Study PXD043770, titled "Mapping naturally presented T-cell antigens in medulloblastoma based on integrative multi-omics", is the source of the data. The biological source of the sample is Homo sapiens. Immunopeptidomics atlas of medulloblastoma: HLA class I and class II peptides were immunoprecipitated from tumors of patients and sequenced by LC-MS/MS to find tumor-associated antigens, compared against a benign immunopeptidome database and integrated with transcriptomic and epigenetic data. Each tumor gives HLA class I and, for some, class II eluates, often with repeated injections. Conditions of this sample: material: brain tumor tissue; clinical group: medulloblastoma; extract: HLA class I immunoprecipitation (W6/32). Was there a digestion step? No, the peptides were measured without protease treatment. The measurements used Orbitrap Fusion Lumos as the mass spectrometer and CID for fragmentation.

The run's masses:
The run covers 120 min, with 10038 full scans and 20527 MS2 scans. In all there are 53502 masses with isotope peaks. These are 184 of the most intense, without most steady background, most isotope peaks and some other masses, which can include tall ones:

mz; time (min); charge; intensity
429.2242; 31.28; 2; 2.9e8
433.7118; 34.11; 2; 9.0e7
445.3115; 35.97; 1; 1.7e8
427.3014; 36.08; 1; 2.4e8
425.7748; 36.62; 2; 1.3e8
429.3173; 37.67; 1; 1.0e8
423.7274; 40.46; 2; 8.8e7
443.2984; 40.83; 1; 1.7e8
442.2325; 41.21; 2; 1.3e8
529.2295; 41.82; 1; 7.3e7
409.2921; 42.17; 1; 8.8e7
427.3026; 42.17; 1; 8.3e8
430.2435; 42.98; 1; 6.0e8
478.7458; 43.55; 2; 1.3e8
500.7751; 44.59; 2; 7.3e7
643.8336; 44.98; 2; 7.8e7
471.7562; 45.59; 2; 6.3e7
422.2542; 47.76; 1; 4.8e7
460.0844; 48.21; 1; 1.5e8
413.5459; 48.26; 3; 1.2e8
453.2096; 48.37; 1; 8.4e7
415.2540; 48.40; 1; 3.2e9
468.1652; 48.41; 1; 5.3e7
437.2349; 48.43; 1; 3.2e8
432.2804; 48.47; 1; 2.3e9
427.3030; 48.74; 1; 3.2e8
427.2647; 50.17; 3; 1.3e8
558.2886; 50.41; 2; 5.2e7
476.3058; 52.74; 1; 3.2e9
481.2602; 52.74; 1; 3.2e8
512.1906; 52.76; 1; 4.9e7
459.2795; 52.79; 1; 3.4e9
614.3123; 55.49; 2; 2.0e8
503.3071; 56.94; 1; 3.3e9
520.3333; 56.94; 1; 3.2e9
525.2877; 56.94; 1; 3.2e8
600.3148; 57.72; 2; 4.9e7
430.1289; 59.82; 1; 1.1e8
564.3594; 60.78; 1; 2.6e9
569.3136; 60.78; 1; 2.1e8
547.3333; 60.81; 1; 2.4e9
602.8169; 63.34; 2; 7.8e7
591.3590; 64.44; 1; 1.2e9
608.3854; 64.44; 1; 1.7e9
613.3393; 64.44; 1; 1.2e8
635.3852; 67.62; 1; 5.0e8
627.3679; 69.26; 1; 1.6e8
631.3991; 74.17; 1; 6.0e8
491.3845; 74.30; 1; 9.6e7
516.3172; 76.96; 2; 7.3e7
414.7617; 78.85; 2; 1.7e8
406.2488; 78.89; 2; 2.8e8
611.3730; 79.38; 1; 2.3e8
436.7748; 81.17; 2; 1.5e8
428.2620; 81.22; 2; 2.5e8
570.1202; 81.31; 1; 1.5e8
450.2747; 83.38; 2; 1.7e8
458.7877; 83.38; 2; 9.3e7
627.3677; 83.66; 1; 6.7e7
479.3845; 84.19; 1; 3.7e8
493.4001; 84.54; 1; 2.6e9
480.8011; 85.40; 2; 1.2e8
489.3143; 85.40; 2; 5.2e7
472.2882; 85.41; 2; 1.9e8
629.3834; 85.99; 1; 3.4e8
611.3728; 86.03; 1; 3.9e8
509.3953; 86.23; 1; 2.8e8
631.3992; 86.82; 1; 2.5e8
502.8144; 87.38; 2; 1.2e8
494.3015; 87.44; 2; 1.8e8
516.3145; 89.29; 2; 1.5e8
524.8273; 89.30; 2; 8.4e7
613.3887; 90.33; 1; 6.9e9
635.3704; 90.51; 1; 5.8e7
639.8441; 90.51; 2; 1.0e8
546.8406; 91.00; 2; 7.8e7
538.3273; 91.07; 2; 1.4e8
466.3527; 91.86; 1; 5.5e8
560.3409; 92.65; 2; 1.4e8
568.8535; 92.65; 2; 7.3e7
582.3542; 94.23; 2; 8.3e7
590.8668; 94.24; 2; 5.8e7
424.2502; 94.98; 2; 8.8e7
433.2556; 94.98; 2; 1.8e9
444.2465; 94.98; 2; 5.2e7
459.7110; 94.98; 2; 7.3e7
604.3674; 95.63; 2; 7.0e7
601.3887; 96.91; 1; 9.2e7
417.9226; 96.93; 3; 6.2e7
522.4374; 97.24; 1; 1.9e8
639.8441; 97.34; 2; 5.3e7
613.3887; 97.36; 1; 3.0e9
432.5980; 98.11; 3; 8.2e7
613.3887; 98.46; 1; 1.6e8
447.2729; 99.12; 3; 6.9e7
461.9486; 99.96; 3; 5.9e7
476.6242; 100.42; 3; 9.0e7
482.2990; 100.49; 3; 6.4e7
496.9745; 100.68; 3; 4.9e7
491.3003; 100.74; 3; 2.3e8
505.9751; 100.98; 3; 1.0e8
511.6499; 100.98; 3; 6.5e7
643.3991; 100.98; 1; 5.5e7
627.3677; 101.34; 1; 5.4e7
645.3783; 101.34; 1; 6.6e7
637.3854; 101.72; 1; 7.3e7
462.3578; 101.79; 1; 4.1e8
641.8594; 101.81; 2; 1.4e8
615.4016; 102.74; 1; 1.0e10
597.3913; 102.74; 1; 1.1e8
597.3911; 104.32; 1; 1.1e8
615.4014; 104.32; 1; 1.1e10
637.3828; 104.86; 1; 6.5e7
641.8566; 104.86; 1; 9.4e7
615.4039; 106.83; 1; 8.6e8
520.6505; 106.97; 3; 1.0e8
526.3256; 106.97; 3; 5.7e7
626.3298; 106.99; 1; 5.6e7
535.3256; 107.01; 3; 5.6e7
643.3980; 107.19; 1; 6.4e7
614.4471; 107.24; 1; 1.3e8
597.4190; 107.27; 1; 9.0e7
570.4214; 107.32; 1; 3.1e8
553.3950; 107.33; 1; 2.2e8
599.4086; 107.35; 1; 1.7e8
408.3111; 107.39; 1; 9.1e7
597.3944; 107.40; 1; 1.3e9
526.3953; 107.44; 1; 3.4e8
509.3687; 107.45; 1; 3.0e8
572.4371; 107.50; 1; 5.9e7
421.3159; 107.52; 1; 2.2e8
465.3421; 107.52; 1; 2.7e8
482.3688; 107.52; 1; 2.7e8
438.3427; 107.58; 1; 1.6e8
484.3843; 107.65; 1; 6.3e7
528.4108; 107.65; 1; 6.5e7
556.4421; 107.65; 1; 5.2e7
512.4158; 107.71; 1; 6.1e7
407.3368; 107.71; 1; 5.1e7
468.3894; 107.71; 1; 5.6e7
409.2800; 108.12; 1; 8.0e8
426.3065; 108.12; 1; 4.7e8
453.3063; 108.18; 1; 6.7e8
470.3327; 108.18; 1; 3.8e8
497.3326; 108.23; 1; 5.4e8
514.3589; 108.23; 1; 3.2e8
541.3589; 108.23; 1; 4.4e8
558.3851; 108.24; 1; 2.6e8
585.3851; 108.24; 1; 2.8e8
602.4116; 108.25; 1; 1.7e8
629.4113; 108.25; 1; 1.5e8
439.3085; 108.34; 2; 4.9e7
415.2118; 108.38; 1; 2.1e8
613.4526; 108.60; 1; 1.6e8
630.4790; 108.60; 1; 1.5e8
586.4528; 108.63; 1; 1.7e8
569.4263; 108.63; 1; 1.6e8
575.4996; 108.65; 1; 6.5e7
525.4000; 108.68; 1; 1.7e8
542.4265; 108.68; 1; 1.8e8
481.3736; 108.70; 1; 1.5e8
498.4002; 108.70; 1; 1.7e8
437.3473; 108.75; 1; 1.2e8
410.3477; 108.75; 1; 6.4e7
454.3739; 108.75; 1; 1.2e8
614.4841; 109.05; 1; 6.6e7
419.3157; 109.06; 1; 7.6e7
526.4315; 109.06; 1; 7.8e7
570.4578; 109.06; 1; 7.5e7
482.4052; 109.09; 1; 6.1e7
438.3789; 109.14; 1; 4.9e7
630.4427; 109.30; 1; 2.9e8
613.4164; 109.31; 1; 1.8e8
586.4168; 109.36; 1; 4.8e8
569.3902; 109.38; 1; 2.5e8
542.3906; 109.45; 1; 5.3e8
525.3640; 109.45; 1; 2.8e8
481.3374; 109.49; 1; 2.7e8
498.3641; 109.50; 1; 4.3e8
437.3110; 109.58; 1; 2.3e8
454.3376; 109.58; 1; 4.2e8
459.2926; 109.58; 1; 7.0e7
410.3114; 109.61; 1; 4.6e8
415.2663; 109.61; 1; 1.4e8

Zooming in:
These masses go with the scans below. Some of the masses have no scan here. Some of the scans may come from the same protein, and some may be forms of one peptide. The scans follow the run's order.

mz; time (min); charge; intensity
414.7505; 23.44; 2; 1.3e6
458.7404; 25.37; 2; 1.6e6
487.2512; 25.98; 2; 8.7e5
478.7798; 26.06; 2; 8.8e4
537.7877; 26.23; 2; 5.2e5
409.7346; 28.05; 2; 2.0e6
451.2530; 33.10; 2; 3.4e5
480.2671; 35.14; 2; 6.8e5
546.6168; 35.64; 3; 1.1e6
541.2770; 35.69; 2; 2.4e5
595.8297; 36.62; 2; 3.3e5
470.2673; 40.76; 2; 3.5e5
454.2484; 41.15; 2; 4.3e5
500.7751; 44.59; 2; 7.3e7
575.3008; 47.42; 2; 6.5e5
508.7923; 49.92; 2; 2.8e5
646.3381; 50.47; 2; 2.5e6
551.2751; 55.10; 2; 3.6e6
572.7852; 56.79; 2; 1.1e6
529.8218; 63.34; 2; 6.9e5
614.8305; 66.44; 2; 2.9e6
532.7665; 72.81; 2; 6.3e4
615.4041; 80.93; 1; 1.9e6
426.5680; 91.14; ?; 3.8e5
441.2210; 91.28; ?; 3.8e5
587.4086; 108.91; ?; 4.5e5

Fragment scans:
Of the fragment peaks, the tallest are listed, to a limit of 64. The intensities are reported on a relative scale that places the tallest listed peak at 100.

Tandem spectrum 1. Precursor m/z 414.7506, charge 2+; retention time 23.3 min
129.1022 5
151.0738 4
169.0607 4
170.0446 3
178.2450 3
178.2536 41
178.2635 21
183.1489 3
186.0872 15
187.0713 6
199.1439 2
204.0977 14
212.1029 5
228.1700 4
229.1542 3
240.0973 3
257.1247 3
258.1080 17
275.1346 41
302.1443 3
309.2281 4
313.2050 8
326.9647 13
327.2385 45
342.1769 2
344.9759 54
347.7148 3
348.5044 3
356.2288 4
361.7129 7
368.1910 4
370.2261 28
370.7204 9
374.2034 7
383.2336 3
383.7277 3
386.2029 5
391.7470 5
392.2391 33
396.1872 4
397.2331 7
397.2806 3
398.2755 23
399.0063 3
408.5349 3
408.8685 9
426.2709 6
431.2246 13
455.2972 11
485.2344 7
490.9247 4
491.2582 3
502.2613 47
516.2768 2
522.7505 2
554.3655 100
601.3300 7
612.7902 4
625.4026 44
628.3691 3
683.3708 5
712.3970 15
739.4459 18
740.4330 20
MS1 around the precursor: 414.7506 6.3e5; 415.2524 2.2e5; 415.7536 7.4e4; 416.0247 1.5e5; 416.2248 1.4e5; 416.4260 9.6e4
Ion assignments: [(186.0872, "y2-H2O"), (187.0713, "y2-NH3"), (199.1439, "internal-VV"), (204.0977, "y2"), (228.1700, "b2"), (257.1247, "y3-H2O"), (258.1080, "y3-NH3"), (275.1346, "y3"), (309.2281, "b3-H2O"), (313.2050, "b7++"), (327.2385, "b3"), (342.1769, "internal-GVAN"), (361.7129, "b8-NH3++"), (370.2261, "b8++"), (374.2034, "y4"), (398.2755, "b4"), (431.2246, "y5"), (455.2972, "b5"), (485.2344, "y6-NH3"), (502.2613, "y6"), (554.3655, "b6"), (601.3300, "y7"), (625.4026, "b7"), (683.3708, "y8-NH3"), (739.4459, "b8")]
Candidates:
1. KVVAGVANA | secure, 99%
Protein: Hemoglobin subunit beta (HBB, P68871) (or a close relative)

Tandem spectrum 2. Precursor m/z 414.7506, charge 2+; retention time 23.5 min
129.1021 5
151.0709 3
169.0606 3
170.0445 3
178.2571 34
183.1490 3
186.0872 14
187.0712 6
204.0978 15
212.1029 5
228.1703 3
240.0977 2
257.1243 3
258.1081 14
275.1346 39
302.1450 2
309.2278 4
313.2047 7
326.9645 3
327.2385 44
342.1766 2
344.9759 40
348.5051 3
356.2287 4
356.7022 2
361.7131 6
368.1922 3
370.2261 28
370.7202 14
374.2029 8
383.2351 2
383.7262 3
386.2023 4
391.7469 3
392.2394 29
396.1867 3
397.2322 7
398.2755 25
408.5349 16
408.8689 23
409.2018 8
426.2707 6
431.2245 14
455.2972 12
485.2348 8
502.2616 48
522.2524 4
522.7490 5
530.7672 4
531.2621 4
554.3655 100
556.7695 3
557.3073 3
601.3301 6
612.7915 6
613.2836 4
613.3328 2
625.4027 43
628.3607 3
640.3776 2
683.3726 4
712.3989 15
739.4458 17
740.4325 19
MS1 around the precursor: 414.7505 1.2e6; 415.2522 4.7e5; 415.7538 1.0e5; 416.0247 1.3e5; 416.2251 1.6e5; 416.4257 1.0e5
Same precursor as scan 1 and at about the same time. The peaks in common include that scan's b8, b8++, y2, y3, y4, y5, y6 and y7.
Ion assignments: [(186.0872, "y2-H2O"), (187.0712, "y2-NH3"), (204.0978, "y2"), (228.1703, "b2"), (257.1243, "y3-H2O"), (258.1081, "y3-NH3"), (275.1346, "y3"), (309.2278, "b3-H2O"), (313.2047, "b7++"), (327.2385, "b3"), (342.1766, "internal-GVAN"), (361.7131, "b8-NH3++"), (370.2261, "b8++"), (374.2029, "y4"), (398.2755, "b4"), (431.2245, "y5"), (455.2972, "b5"), (485.2348, "y6-NH3"), (502.2616, "y6"), (554.3655, "b6"), (601.3301, "y7"), (625.4027, "b7"), (683.3726, "y8-NH3"), (739.4458, "b8")]
Candidates:
1. KVVAGVANA | secure, 99%
Protein: Hemoglobin subunit beta (HBB, P68871) (or a close relative)

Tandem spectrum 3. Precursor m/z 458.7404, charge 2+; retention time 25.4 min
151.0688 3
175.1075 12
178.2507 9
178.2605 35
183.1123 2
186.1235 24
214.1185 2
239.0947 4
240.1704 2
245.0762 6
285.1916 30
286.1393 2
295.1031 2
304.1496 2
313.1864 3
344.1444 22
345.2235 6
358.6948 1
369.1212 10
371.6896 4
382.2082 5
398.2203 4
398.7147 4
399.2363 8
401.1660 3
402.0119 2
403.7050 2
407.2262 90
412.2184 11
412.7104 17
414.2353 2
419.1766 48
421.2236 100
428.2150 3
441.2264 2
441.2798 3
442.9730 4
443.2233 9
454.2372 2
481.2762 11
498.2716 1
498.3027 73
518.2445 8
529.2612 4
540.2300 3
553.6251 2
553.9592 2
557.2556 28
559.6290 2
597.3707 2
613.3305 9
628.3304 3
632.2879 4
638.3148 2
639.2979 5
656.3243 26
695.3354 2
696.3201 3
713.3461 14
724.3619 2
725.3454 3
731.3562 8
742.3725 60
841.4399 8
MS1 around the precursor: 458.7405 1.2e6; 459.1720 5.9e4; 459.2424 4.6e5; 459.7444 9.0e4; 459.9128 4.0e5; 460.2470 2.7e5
Ion assignments: [(175.1075, "y2"), (186.1235, "b2"), (214.1185, "internal-VN"), (245.0762, "internal-DE"), (285.1916, "b3"), (286.1393, "y3-H2O"), (304.1496, "y3"), (313.1864, "internal-VNV"), (344.1444, "internal-VDE"), (371.6896, "b7++"), (382.2082, "b4-NH3"), (399.2363, "b4"), (401.1660, "y4-H2O"), (412.2184, "b8-H2O++"), (412.7104, "b8-NH3++"), (419.1766, "y4"), (421.2236, "b8++"), (428.2150, "internal-VNVD"), (441.2798, "internal-KVNV"), (481.2762, "b5-NH3"), (498.3027, "b5"), (518.2445, "y5"), (613.3305, "b6"), (632.2879, "y6"), (713.3461, "y7-H2O"), (724.3619, "b7-H2O"), (725.3454, "b7-NH3"), (731.3562, "y7"), (742.3725, "b7"), (841.4399, "b8")]
Candidates:
1. GKVNVDEVG | secure, 99%
Protein: Hemoglobin subunit beta (HBB, P68871) (or a close relative)

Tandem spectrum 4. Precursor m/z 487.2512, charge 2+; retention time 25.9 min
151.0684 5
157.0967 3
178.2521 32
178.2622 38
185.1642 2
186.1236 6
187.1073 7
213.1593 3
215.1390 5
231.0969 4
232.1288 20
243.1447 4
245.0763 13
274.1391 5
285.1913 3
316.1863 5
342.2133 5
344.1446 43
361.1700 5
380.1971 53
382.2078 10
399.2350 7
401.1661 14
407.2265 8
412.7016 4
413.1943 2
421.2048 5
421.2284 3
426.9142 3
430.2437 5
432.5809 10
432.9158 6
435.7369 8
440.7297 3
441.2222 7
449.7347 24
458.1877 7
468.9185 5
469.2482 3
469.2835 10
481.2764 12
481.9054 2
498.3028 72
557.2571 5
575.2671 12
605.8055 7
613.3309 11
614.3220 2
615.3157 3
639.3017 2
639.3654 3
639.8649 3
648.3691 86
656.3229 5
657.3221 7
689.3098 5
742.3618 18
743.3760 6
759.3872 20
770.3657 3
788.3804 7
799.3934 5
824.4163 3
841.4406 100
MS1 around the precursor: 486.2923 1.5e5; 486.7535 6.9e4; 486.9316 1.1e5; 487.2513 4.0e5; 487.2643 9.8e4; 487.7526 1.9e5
Against scan 3, the neutral mass is about 57.02 Da heavier. Shared peaks include that scan's b2, b3, b4, b5, b6, b8 and b8++. Moved by the same mass: scan 3's y2 to 232.1288 (y3 here), y3 to 361.1700 (y4 here), y5 to 575.2671 (y6 here), y6 to 689.3098 (y7 here), y7 to 788.3804 (y8 here).
Ion assignments: [(157.0967, "internal-VG"), (186.1236, "b2"), (232.1288, "y3"), (245.0763, "internal-DE"), (285.1913, "b3"), (342.2133, "internal-KVN"), (344.1446, "internal-VDE"), (361.1700, "y4"), (382.2078, "b4-NH3"), (399.2350, "b4"), (401.1661, "internal-DEVG"), (421.2284, "b8++"), (440.7297, "b9-H2O++"), (441.2222, "b9-NH3++"), (449.7347, "b9++"), (458.1877, "y5-H2O"), (481.2764, "b5-NH3"), (498.3028, "b5"), (557.2571, "y6-H2O"), (575.2671, "y6"), (613.3309, "b6"), (689.3098, "y7"), (770.3657, "y8-H2O"), (788.3804, "y8"), (824.4163, "b8-NH3"), (841.4406, "b8")]
Candidates:
1. GKVNVDEVGG | secure, 99%
Protein: Hemoglobin subunit beta (HBB, P68871) (or a close relative)

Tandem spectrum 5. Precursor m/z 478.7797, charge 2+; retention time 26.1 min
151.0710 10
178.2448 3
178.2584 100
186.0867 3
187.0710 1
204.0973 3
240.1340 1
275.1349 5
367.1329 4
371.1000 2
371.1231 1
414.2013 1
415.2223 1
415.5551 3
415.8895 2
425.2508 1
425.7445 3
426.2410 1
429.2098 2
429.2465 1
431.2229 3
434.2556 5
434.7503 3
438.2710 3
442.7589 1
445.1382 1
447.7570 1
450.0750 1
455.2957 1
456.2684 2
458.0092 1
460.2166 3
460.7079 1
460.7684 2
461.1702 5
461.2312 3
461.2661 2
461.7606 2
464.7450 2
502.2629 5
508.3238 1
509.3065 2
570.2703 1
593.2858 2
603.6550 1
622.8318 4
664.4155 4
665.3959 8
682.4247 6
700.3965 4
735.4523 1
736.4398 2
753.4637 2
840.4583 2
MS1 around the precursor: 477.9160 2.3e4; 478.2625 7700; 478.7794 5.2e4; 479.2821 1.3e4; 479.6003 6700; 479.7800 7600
Compared with scan 1, this peptide measures about 128.06 Da heavier. Recurring here: scan 1's y2, y3, y5 and y6. Shifted by that mass, divided by the ion's charge: that scan's b3 to 455.2957 (b4 here), b6 to 682.4247 (b7 here), b7 to 753.4637 (b8 here), b8++ to 434.2556 (b9++ here).
Ion assignments: [(186.0867, "y2-H2O"), (187.0710, "y2-NH3"), (204.0973, "y2"), (240.1340, "b2-NH3"), (275.1349, "y3"), (414.2013, "y5-NH3"), (425.2508, "b9-H2O++"), (425.7445, "b9-NH3++"), (431.2229, "y5"), (434.2556, "b9++"), (438.2710, "b4-NH3"), (455.2957, "b4"), (502.2629, "y6"), (508.3238, "b5-H2O"), (509.3065, "b5-NH3"), (664.4155, "b7-H2O"), (665.3959, "b7-NH3"), (682.4247, "b7"), (700.3965, "y8"), (735.4523, "b8-H2O"), (736.4398, "b8-NH3"), (753.4637, "b8")]
Candidates:
1. QKVVAGVANA | secure, 99%
Protein: Hemoglobin subunit beta (HBB, P68871) (or a close relative)

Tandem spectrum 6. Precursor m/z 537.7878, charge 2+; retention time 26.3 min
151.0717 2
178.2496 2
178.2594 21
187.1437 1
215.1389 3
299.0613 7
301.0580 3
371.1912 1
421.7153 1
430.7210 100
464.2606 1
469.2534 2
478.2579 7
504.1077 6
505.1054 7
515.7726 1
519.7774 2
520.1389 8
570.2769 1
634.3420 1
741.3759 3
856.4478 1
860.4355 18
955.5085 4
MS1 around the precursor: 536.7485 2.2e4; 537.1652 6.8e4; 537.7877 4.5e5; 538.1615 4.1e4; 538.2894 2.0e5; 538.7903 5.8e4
Ion assignments: [(187.1437, "a2"), (215.1389, "b2"), (421.7153, "y8-H2O++"), (430.7210, "y8++"), (469.2534, "b9-H2O++"), (478.2579, "b9++"), (570.2769, "b5"), (634.3420, "y6"), (856.4478, "b8"), (860.4355, "y8"), (955.5085, "b9")]
Candidates:
1. LTPEEKSAVT | secure, 99%
Protein: Hemoglobin subunit beta (HBB, P68871) (or a close relative)

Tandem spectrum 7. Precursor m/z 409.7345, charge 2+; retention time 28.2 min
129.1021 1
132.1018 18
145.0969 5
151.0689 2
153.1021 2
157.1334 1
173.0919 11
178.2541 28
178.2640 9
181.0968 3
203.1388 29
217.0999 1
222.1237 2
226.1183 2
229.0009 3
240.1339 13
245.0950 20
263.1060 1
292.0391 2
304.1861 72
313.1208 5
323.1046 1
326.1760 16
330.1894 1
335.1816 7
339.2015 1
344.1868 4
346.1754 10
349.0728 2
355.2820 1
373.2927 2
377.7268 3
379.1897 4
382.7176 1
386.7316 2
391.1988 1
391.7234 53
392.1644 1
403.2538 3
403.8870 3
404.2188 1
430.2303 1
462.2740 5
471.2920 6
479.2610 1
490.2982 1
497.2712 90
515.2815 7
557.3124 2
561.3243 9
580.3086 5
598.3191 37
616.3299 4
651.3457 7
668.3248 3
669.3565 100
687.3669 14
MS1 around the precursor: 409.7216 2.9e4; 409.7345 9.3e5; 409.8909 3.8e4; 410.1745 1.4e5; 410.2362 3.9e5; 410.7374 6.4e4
Ion assignments: [(132.1018, "y1"), (145.0969, "internal-TA-CO"), (173.0919, "internal-TA"), (203.1388, "y2"), (240.1339, "b2-H2O"), (304.1861, "y3"), (335.1816, "b7-H2O++"), (344.1868, "b7++"), (403.2538, "y4"), (497.2712, "b5-H2O"), (515.2815, "b5"), (561.3243, "y6"), (598.3191, "b6-H2O"), (616.3299, "b6"), (669.3565, "b7-H2O"), (687.3669, "b7")]
Candidates:
1. EKSAVTAL | secure, 99%
Protein: Hemoglobin subunit beta (HBB, P68871) (or a close relative)

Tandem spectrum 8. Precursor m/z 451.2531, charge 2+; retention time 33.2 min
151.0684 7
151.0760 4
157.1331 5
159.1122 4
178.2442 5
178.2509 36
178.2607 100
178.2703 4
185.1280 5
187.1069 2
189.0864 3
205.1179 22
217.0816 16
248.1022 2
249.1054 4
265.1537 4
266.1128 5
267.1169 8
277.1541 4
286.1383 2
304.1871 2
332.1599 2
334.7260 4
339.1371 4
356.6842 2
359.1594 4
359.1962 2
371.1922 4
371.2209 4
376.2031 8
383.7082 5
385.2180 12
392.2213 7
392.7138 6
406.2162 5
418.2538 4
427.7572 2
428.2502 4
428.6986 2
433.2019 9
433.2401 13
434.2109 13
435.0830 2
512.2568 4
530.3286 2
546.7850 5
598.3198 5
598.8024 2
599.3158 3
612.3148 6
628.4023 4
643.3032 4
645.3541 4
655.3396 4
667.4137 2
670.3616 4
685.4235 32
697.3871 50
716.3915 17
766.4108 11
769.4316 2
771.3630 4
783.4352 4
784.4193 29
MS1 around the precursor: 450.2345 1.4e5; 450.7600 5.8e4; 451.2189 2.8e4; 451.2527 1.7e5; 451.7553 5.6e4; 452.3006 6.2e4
Ion assignments: [(187.1069, "y2-H2O"), (189.0864, "a2"), (205.1179, "y2"), (217.0816, "b2"), (304.1871, "y3"), (383.7082, "b8-H2O++"), (392.7138, "b8++"), (598.3198, "b6"), (628.4023, "y6"), (667.4137, "y7-H2O"), (685.4235, "y7"), (697.3871, "b7"), (766.4108, "b8-H2O"), (784.4193, "b8")]
Candidates:
1. SEGPKVVSV | secure, 99%
Protein: Zinc finger protein 687 (ZNF687, Q8N1G0)
Probable second peptide in the scan: ALADGVQKV (2+), giving b2 185.1280, b4 371.1922, y5 530.3286, y6 645.3541, b7 655.3396, y7 716.3915, b8 783.4352

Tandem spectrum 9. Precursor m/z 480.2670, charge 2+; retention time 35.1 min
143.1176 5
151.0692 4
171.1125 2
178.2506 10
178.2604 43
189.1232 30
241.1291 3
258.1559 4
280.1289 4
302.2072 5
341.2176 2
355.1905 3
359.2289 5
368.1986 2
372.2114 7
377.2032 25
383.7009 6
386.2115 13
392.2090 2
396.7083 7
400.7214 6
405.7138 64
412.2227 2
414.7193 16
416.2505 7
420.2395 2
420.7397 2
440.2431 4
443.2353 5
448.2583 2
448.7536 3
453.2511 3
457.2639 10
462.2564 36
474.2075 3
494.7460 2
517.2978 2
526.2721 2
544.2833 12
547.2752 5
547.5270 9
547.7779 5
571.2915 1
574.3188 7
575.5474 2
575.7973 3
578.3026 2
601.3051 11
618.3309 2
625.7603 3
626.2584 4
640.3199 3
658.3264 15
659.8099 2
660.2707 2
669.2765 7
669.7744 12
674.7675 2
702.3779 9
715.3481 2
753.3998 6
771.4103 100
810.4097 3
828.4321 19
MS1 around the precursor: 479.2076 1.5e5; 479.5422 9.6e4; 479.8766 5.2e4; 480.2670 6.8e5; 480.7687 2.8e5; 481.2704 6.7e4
Ion assignments: [(171.1125, "y2-H2O"), (189.1232, "y2"), (241.1291, "b2-NH3"), (258.1559, "b2"), (302.2072, "y3"), (341.2176, "y4-H2O"), (359.2289, "y4"), (377.2032, "b9-H2O++"), (386.2115, "b4"), (405.7138, "b10-H2O++"), (414.7193, "b10++"), (416.2505, "y5"), (420.7397, "y10-H2O++"), (443.2353, "b5"), (517.2978, "y6"), (526.2721, "b6-H2O"), (544.2833, "b6"), (574.3188, "y7"), (601.3051, "b7"), (640.3199, "b8-H2O"), (658.3264, "b8"), (702.3779, "y9"), (753.3998, "b9-H2O"), (771.4103, "b9"), (828.4321, "b10")]
Candidates:
1. TRGAGTGGLGL | secure, 99%
Protein: Filamin-A (FLNA, P21333) (or a close relative)

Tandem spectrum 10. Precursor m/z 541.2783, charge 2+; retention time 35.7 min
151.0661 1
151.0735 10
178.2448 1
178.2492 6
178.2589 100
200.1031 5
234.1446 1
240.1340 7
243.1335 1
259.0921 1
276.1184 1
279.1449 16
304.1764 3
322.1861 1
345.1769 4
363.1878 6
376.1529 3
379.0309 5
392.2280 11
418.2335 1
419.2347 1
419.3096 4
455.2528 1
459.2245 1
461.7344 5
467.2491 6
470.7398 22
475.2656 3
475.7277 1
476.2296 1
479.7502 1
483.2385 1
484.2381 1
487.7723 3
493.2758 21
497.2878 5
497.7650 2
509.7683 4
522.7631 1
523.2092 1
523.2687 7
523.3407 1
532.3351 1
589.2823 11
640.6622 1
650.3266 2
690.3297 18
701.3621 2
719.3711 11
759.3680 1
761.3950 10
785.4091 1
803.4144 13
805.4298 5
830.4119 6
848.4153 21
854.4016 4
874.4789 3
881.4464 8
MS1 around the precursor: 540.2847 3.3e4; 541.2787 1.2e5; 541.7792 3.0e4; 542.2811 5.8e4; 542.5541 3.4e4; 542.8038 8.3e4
Ion assignments: [(234.1446, "y2"), (259.0921, "internal-EE"), (279.1449, "b2"), (345.1769, "y3-H2O"), (363.1878, "y3"), (392.2280, "b3"), (461.7344, "y8-H2O++"), (470.7398, "y8++"), (475.2656, "b4-H2O"), (479.7502, "b8-H2O++"), (484.2381, "internal-PEEK"), (493.2758, "b4"), (589.2823, "y5"), (690.3297, "y6"), (701.3621, "b6-H2O"), (719.3711, "b6"), (785.4091, "y7-H2O"), (803.4144, "y7"), (848.4153, "b7")]
Candidates:
1. (ac)-VHLTPEEKS | secure, 99%
Protein: Hemoglobin subunit beta (HBB, P68871) (or a close relative)

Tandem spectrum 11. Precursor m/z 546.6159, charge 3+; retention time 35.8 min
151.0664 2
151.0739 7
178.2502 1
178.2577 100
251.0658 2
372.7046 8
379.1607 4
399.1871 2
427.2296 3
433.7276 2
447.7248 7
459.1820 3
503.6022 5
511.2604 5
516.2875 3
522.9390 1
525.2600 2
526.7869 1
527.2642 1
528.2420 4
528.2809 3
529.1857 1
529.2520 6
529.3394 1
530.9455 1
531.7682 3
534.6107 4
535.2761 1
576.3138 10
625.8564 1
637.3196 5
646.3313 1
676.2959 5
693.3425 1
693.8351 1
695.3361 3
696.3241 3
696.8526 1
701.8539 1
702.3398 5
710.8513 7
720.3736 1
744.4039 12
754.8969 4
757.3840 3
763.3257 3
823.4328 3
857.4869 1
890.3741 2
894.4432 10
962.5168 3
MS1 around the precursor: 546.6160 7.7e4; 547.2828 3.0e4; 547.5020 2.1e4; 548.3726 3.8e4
Ion assignments: [(372.7046, "y7++"), (447.7248, "b9++"), (459.1820, "b5"), (503.6022, "y15+++"), (527.2642, "internal-PAPNF"), (531.7682, "b11++"), (576.3138, "y5"), (625.8564, "y12++"), (637.3196, "b13++"), (701.8539, "b14-H2O++"), (702.3398, "b14-NH3++"), (710.8513, "b14++"), (744.4039, "y7"), (754.8969, "y15++"), (757.3840, "b8"), (894.4432, "b9")]
Candidates:
1. (ac)-SSGNAKIGHPAPNFKA | probable, 95%
Protein: Peroxiredoxin-1 (PRDX1, Q06830)

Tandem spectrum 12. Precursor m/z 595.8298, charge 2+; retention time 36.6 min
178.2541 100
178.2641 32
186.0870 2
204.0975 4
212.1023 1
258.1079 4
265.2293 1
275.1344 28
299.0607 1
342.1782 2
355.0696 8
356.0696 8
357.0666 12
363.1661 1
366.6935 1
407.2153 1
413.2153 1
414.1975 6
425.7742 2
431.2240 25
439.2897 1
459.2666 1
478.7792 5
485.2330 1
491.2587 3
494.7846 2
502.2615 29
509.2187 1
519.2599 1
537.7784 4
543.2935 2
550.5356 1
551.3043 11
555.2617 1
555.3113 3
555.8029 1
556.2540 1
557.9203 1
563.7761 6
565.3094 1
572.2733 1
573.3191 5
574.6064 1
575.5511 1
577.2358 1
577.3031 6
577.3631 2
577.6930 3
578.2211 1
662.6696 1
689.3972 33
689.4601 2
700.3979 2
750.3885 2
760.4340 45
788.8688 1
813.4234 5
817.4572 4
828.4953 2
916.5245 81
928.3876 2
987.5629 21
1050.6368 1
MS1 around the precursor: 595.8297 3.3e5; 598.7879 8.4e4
Relative to scan 5, this peptide measures about 234.10 Da heavier. Recurring here: that scan's y2, y3, y5, y6 and y8. Moved by the same mass, divided by the ion's charge: scan 5's b4 to 689.3972 (b6 here), b7 to 916.5245 (b9 here), b8 to 987.5629 (b10 here), b9++ to 551.3043 (b11++ here).
Ion assignments: [(186.0870, "y2-H2O"), (204.0975, "y2"), (258.1079, "y3-NH3"), (275.1344, "y3"), (342.1782, "internal-GVAN"), (363.1661, "b3"), (414.1975, "y5-NH3"), (431.2240, "y5"), (478.7792, "y10++"), (485.2330, "y6-NH3"), (491.2587, "b4"), (502.2615, "y6"), (551.3043, "b11++"), (689.3972, "b6"), (700.3979, "y8"), (760.4340, "b7"), (817.4572, "b8"), (828.4953, "y9"), (916.5245, "b9"), (987.5629, "b10")]
Candidates:
1. AYQKVVAGVANA | secure, 99%
Protein: Hemoglobin subunit beta (HBB, P68871) (or a close relative)

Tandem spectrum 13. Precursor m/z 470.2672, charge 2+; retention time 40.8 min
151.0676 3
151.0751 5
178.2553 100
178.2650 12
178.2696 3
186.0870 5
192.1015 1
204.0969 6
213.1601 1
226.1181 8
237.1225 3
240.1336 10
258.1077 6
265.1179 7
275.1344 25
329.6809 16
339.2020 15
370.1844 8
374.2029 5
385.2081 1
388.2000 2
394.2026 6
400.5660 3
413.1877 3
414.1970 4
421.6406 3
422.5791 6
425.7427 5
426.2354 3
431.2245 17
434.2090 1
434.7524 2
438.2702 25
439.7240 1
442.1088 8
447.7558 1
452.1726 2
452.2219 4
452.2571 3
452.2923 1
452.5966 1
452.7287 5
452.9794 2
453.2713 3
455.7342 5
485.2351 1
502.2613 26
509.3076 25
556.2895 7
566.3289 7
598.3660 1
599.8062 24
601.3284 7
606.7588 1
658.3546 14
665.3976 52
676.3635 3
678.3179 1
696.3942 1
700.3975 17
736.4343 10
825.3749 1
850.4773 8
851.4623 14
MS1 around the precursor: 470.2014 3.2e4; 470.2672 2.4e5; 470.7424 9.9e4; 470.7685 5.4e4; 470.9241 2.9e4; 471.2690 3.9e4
Relative to scan 5, the neutral mass is about 17.02 Da lighter. Shared peaks include scan 5's y2, y3, y5, y6 and y8. Moved by the same mass, divided by the ion's charge: that scan's b4 to 438.2702, b7 to 665.3976, b8 to 736.4343, b9++ to 425.7427.
Ion assignments: [(186.0870, "y2-H2O"), (204.0969, "y2"), (240.1336, "b2"), (258.1077, "y3-NH3"), (275.1344, "y3"), (339.2020, "b3"), (374.2029, "y4"), (414.1970, "y5-NH3"), (425.7427, "b9++"), (431.2245, "y5"), (438.2702, "b4"), (485.2351, "y6-NH3"), (502.2613, "y6"), (509.3076, "b5"), (566.3289, "b6"), (601.3284, "y7"), (665.3976, "b7"), (700.3975, "y8"), (736.4343, "b8"), (850.4773, "b9")]
Candidates:
1. (pyro)-QKVVAGVANA | secure, 99%
Protein: Hemoglobin subunit beta (HBB, P68871) (or a close relative)

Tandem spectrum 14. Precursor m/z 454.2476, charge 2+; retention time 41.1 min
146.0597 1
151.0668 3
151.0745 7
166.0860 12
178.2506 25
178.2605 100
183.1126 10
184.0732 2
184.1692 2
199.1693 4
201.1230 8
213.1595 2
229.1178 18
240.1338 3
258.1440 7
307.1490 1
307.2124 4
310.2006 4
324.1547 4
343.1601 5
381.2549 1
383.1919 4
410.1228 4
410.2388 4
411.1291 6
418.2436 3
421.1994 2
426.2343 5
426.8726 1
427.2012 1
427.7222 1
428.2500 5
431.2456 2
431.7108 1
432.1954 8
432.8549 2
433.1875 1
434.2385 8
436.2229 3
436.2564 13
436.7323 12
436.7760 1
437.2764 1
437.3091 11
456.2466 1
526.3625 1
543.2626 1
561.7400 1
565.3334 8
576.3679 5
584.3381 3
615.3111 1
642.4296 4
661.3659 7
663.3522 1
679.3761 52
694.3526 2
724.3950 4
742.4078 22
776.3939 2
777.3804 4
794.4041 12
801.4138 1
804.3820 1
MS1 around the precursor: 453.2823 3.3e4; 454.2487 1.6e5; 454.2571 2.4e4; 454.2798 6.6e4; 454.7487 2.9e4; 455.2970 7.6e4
Ion assignments: [(166.0860, "y1"), (201.1230, "a2"), (229.1178, "b2"), (324.1547, "y3"), (343.1601, "b3"), (428.2500, "a4"), (434.2385, "y4-H2O"), (456.2466, "b4"), (565.3334, "y5"), (584.3381, "b5"), (661.3659, "y6-H2O"), (679.3761, "y6"), (724.3950, "b7-H2O"), (742.4078, "b7"), (776.3939, "y7-H2O"), (777.3804, "y7-NH3"), (794.4041, "y7")]
Candidates:
1. LDNLKGTF | secure, 99%
Protein: Hemoglobin subunit beta (HBB, P68871) (or a close relative)

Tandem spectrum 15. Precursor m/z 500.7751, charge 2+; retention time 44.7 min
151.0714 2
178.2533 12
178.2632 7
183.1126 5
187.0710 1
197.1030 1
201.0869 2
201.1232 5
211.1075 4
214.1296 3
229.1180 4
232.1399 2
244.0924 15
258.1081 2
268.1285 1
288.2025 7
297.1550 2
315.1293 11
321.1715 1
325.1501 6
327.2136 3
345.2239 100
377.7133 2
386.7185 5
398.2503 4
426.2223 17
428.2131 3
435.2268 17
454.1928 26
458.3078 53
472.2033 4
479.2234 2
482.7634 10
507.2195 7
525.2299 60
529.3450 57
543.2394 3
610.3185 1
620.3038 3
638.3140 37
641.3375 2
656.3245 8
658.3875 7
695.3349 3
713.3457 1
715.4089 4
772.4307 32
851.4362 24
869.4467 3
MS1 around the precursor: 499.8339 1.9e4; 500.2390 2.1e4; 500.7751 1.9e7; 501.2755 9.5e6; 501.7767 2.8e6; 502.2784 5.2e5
Ion assignments: [(187.0710, "internal-GE"), (201.0869, "internal-EA"), (201.1232, "a2"), (211.1075, "b2-H2O"), (214.1296, "internal-GR"), (229.1180, "b2"), (244.0924, "internal-GGE"), (258.1081, "internal-GEA"), (268.1285, "b3-H2O"), (288.2025, "y2"), (315.1293, "internal-GGEA"), (325.1501, "b4-H2O"), (327.2136, "y3-H2O"), (345.2239, "y3"), (377.7133, "y8-H2O++"), (386.7185, "y8++"), (398.2503, "internal-ALGR"), (426.2223, "b9-H2O++"), (435.2268, "b9++"), (454.1928, "b5-H2O"), (458.3078, "y4"), (472.2033, "b5"), (525.2299, "b6-H2O"), (529.3450, "y5"), (543.2394, "b6"), (638.3140, "b7-H2O"), (656.3245, "b7"), (658.3875, "y6"), (695.3349, "b8-H2O"), (713.3457, "b8"), (715.4089, "y7"), (772.4307, "y8"), (851.4362, "b9-H2O"), (869.4467, "b9")]
Candidates:
1. EVGGEALGRL | secure, 99%
Protein: Hemoglobin subunit beta (HBB, P68871) (or a close relative)

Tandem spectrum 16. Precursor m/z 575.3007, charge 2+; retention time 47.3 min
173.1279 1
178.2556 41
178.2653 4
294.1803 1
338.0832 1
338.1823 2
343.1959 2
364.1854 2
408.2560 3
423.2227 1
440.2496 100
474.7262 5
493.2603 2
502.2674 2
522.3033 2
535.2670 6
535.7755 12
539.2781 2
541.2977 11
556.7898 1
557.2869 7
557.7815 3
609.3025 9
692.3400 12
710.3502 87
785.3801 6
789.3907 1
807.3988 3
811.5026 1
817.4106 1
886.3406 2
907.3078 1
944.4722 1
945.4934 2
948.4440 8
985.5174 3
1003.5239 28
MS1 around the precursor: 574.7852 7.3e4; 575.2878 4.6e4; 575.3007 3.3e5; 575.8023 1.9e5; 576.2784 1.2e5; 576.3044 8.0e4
Ion assignments: [(294.1803, "internal-PPV"), (343.1959, "y3"), (423.2227, "y4-NH3"), (440.2496, "y4"), (493.2603, "b9-H2O++"), (502.2674, "b9++"), (541.2977, "y5"), (609.3025, "b5"), (692.3400, "b6-H2O"), (710.3502, "b6"), (789.3907, "b7-H2O"), (807.3988, "b7"), (817.4106, "y7"), (945.4934, "y8"), (985.5174, "b9-H2O"), (1003.5239, "b9")]
Candidates:
1. FGKEFTPPVQ | secure, 99%
Protein: Hemoglobin subunit beta (HBB, P68871) (or a close relative)

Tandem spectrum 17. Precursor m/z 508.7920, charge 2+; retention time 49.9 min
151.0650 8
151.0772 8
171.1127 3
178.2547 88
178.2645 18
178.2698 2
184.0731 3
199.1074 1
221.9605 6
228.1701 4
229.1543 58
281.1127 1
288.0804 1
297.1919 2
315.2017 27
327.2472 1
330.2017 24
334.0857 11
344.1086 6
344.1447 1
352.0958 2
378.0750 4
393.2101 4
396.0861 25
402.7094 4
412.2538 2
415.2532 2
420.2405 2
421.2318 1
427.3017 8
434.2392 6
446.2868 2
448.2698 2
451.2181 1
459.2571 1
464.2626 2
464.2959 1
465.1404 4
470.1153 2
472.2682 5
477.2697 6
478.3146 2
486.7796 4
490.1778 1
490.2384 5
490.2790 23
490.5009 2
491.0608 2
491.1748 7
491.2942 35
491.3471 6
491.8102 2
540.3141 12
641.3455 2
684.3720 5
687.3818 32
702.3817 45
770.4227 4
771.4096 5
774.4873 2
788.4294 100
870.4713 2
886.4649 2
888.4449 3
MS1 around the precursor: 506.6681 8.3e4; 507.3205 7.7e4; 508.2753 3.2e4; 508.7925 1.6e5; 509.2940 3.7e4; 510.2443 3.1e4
Ion assignments: [(171.1127, "internal-TP-CO"), (199.1074, "internal-TP"), (228.1701, "b2"), (229.1543, "y2"), (297.1919, "b3-H2O"), (315.2017, "b3"), (330.2017, "y3"), (412.2538, "b4"), (434.2392, "b9-H2O++"), (459.2571, "y4-H2O"), (477.2697, "y4"), (540.3141, "b6"), (684.3720, "y7-H2O"), (687.3818, "b7"), (702.3817, "y7"), (770.4227, "b8-H2O"), (771.4096, "b8-NH3"), (788.4294, "b8"), (870.4713, "y9-H2O")]
Candidates:
1. KVSPGAFTPL | secure, 99%
Protein: Decorin (DCN, P07585)

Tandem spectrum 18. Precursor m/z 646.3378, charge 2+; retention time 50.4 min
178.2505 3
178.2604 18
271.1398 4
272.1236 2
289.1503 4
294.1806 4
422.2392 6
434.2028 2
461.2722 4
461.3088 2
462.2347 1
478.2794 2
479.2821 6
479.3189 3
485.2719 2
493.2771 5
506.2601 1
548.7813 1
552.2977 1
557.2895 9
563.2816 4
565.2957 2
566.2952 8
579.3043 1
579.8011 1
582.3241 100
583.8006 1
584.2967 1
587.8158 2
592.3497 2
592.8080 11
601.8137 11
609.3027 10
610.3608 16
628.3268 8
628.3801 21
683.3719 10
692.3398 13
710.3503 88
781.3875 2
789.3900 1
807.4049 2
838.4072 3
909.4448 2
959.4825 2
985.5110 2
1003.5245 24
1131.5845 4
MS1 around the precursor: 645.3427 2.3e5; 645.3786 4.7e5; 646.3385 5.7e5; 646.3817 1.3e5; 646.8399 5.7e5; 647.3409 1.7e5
Compared with scan 16, this peptide measures about 142.07 Da heavier. Recurring here: scan 16's b5, b6, b7 and b9. Shifted by that mass: scan 16's y3 to 485.2719 (y5 here), y4 to 582.3241 (y6 here), y5 to 683.3719 (y7 here), y7 to 959.4825 (y9 here).
Ion assignments: [(271.1398, "y3-H2O"), (272.1236, "y3-NH3"), (289.1503, "y3"), (294.1806, "internal-PPV"), (422.2392, "internal-PPVQ"), (462.2347, "b4"), (485.2719, "y5"), (493.2771, "internal-PPVQA"), (506.2601, "internal-KEFT"), (557.2895, "b10-H2O++"), (565.2957, "y6-NH3"), (566.2952, "b10++"), (582.3241, "y6"), (592.8080, "b11-H2O++"), (601.8137, "b11++"), (609.3027, "b5"), (683.3719, "y7"), (692.3398, "b6-H2O"), (710.3503, "b6"), (789.3900, "b7-H2O"), (807.4049, "b7"), (959.4825, "y9"), (985.5110, "b9-H2O"), (1003.5245, "b9"), (1131.5845, "b10")]
Candidates:
1. FGKEFTPPVQAA | secure, 99%
Protein: Hemoglobin subunit beta (HBB, P68871) (or a close relative)

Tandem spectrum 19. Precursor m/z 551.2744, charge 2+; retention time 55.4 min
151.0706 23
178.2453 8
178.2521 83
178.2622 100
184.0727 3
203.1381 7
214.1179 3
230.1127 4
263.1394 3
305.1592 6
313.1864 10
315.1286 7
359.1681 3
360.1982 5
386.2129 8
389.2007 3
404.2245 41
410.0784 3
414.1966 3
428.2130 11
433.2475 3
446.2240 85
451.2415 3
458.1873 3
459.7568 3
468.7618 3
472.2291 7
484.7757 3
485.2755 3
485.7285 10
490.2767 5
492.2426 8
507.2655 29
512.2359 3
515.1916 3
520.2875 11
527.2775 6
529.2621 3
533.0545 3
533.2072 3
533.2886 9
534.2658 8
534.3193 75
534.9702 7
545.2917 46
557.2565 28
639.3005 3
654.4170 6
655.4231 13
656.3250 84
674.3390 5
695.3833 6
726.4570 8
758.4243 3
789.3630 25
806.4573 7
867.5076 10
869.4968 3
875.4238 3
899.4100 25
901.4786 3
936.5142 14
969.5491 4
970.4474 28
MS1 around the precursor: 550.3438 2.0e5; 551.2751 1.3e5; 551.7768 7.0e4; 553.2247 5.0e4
Ion assignments: [(203.1381, "y2"), (214.1179, "b2"), (313.1864, "b3"), (315.1286, "internal-GGEA"), (389.2007, "y4"), (428.2130, "b4"), (446.2240, "y5"), (458.1873, "internal-NVDE"), (527.2775, "y6-H2O"), (529.2621, "a5"), (545.2917, "y6"), (557.2565, "b5"), (639.3005, "b6-NH3"), (656.3250, "b6"), (674.3390, "y7"), (789.3630, "y8"), (899.4100, "b9"), (970.4474, "b10")]
Candidates:
1. VNVDEVGGEAL | secure, 99%
Protein: Hemoglobin subunit beta (HBB, P68871) (or a close relative)

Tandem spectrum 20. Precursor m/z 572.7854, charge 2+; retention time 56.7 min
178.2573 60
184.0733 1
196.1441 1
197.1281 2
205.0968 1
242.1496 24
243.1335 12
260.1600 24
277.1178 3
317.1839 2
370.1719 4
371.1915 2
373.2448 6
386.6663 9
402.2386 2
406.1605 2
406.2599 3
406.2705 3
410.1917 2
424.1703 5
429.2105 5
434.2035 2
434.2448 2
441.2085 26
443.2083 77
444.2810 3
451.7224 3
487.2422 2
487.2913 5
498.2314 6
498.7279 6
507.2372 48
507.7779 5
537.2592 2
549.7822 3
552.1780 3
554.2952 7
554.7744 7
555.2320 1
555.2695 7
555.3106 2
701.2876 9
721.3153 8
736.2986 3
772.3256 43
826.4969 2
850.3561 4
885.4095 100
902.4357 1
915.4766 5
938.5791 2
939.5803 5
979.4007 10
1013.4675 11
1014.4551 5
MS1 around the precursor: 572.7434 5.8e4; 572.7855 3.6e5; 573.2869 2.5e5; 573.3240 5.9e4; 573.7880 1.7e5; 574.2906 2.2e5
Ion assignments: [(242.1496, "y2-H2O"), (243.1335, "y2-NH3"), (260.1600, "y2"), (277.1178, "internal-FE"), (373.2448, "y3"), (386.6663, "b7++"), (434.2035, "b8-H2O++"), (443.2083, "b8++"), (444.2810, "y4"), (498.2314, "b9-H2O++"), (498.7279, "b9-NH3++"), (507.2372, "b9++"), (555.3106, "y5-H2O"), (701.2876, "b6"), (772.3256, "b7"), (885.4095, "b8"), (1013.4675, "b9")]
Candidates:
1. HEGTFEAIQL | probable, 90%
Protein: Collagen alpha-2(VI) chain (COL6A2, P12110)

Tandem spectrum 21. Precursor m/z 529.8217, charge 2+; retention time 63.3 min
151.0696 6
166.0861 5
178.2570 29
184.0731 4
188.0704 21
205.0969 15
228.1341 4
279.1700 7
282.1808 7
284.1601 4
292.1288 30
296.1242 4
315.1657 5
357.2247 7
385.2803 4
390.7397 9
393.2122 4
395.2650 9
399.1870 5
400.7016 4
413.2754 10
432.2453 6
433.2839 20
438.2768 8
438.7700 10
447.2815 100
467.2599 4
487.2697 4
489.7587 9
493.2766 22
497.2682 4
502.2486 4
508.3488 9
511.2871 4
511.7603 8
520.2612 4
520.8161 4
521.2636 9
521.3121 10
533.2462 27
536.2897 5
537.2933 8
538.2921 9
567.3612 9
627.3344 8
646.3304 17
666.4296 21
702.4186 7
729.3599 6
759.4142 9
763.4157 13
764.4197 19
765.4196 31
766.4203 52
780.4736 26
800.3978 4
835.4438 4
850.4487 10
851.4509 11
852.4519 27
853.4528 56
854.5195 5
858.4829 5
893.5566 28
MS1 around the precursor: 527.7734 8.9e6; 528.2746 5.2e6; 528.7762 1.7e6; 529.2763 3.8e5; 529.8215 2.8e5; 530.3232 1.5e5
Ion assignments: [(166.0861, "y1"), (279.1700, "y2"), (357.2247, "b3"), (390.7397, "b7++"), (393.2122, "y3"), (438.2768, "b8-H2O++"), (438.7700, "b8-NH3++"), (447.2815, "b8++"), (520.8161, "precursor-H2O++"), (521.3121, "precursor-NH3++"), (567.3612, "b5"), (666.4296, "b6"), (702.4186, "y6"), (780.4736, "b7"), (893.5566, "b8")]
Candidates:
1. ISRPIVNLF | secure, 99%
Protein: Mineralization regulator ANKH (ANKH, Q9HCJ1)

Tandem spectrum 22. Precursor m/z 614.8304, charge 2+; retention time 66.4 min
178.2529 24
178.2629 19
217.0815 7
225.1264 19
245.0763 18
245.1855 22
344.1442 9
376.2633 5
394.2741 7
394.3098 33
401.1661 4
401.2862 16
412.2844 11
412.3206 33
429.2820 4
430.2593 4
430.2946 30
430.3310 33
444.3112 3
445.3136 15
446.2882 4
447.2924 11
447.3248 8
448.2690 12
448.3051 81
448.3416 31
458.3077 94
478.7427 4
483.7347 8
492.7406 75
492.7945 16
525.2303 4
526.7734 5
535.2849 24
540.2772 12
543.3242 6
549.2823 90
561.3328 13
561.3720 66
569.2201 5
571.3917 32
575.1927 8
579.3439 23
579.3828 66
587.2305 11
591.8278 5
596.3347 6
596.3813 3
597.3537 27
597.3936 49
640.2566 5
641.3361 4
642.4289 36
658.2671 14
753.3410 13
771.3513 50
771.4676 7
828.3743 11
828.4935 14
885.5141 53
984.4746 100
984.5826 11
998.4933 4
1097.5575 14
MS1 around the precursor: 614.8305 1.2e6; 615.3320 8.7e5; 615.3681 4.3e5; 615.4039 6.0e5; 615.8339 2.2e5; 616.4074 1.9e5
Relative to scan 15, this peptide measures about 228.11 Da heavier. Moved by the same mass, divided by the ion's charge: scan 15's b6 to 771.3513 (b8 here), b9 to 1097.5575 (b11 here), b9++ to 549.2823 (b11++ here).
Ion assignments: [(217.0815, "a2"), (245.0763, "b2"), (245.1855, "y2"), (344.1442, "b3"), (401.1661, "b4"), (401.2862, "y3"), (458.3077, "y4"), (483.7347, "b10-H2O++"), (492.7406, "b10++"), (492.7945, "y10++"), (540.2772, "b11-H2O++"), (549.2823, "b11++"), (569.2201, "b6-H2O"), (571.3917, "y5"), (587.2305, "b6"), (640.2566, "b7-H2O"), (642.4289, "y6"), (658.2671, "b7"), (753.3410, "b8-H2O"), (771.3513, "b8"), (771.4676, "y7"), (828.3743, "b9"), (828.4935, "y8"), (885.5141, "y9"), (984.4746, "b10"), (984.5826, "y10"), (1097.5575, "b11")]
Candidates:
1. DEVGGEALGRLL | secure, 99%
Protein: Hemoglobin subunit beta (HBB, P68871) (or a close relative)

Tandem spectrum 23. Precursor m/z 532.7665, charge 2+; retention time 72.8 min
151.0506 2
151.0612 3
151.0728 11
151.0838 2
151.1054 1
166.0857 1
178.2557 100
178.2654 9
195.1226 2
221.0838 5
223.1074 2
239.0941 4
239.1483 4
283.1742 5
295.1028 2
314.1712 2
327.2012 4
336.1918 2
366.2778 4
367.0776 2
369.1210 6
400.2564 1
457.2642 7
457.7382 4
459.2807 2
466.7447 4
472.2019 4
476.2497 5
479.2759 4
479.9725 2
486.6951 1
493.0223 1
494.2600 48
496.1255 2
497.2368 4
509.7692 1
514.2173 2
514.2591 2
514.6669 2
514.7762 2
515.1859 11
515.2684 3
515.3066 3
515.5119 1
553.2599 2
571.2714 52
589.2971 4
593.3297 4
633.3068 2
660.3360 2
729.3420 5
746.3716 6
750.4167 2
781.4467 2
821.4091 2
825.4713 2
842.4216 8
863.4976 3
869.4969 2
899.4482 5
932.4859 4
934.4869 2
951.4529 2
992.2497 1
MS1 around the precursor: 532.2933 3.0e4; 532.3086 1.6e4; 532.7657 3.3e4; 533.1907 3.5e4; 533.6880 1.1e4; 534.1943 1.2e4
Ion assignments: [(166.0857, "y1"), (223.1074, "y2"), (336.1918, "y3"), (472.2019, "b5"), (476.2497, "y5-H2O"), (494.2600, "y5"), (553.2599, "b6-H2O"), (571.2714, "b6"), (593.3297, "y6"), (729.3420, "b8"), (842.4216, "b9"), (899.4482, "b10")]
Candidates:
1. AIGDDVGTLGF | secure, 99%
Protein: Filamin-A (FLNA, P21333)

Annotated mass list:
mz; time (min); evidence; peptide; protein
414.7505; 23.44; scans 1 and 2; KVVAGVANA; HBB (or a close relative)
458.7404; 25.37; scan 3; GKVNVDEVG; HBB (or a close relative)
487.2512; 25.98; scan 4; GKVNVDEVGG; HBB (or a close relative)
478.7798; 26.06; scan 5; QKVVAGVANA; HBB (or a close relative)
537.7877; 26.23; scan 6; LTPEEKSAVT; HBB (or a close relative)
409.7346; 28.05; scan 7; EKSAVTAL; HBB (or a close relative)
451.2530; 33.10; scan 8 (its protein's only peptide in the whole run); SEGPKVVSV; ZNF687 (rests on one peptide)
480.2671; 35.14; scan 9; TRGAGTGGLGL; FLNA (or a close relative)
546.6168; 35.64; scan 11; (ac)-SSGNAKIGHPAPNFKA; PRDX1
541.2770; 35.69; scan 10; (ac)-VHLTPEEKS; HBB (or a close relative)
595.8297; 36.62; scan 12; AYQKVVAGVANA; HBB (or a close relative)
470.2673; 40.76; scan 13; (pyro)-QKVVAGVANA; HBB (or a close relative)
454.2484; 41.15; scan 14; LDNLKGTF; HBB (or a close relative)
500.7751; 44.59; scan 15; EVGGEALGRL; HBB (or a close relative)
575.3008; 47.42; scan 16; FGKEFTPPVQ; HBB (or a close relative)
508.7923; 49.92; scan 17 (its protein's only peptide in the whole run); KVSPGAFTPL; DCN (rests on one peptide)
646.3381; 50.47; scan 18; FGKEFTPPVQAA; HBB (or a close relative)
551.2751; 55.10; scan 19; VNVDEVGGEAL; HBB (or a close relative)
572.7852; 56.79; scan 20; HEGTFEAIQL; COL6A2
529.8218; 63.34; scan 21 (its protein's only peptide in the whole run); ISRPIVNLF; ANKH (rests on one peptide)
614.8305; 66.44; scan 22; DEVGGEALGRLL; HBB (or a close relative)
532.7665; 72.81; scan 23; AIGDDVGTLGF; FLNA
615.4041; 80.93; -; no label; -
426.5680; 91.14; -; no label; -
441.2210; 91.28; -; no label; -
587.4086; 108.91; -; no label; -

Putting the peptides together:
- Scans 1, 2, 3, 4, 5, 6, 7, 10, 12, 13, 14, 15, 16, 18, 19 and 22: 14 peptides of Hemoglobin subunit beta (HBB, P68871). These scans cover residues 2-15, 17-33, 79-86 and 119-141 of its 147 residues. 4 of the peptides could also come from a close relative.
- Scans 9 and 23: 2 peptides of Filamin-A (FLNA, P21333). These scans cover residues 601-611 and 1380-1390 of its 2647 residues. 1 of the peptides could also come from a close relative.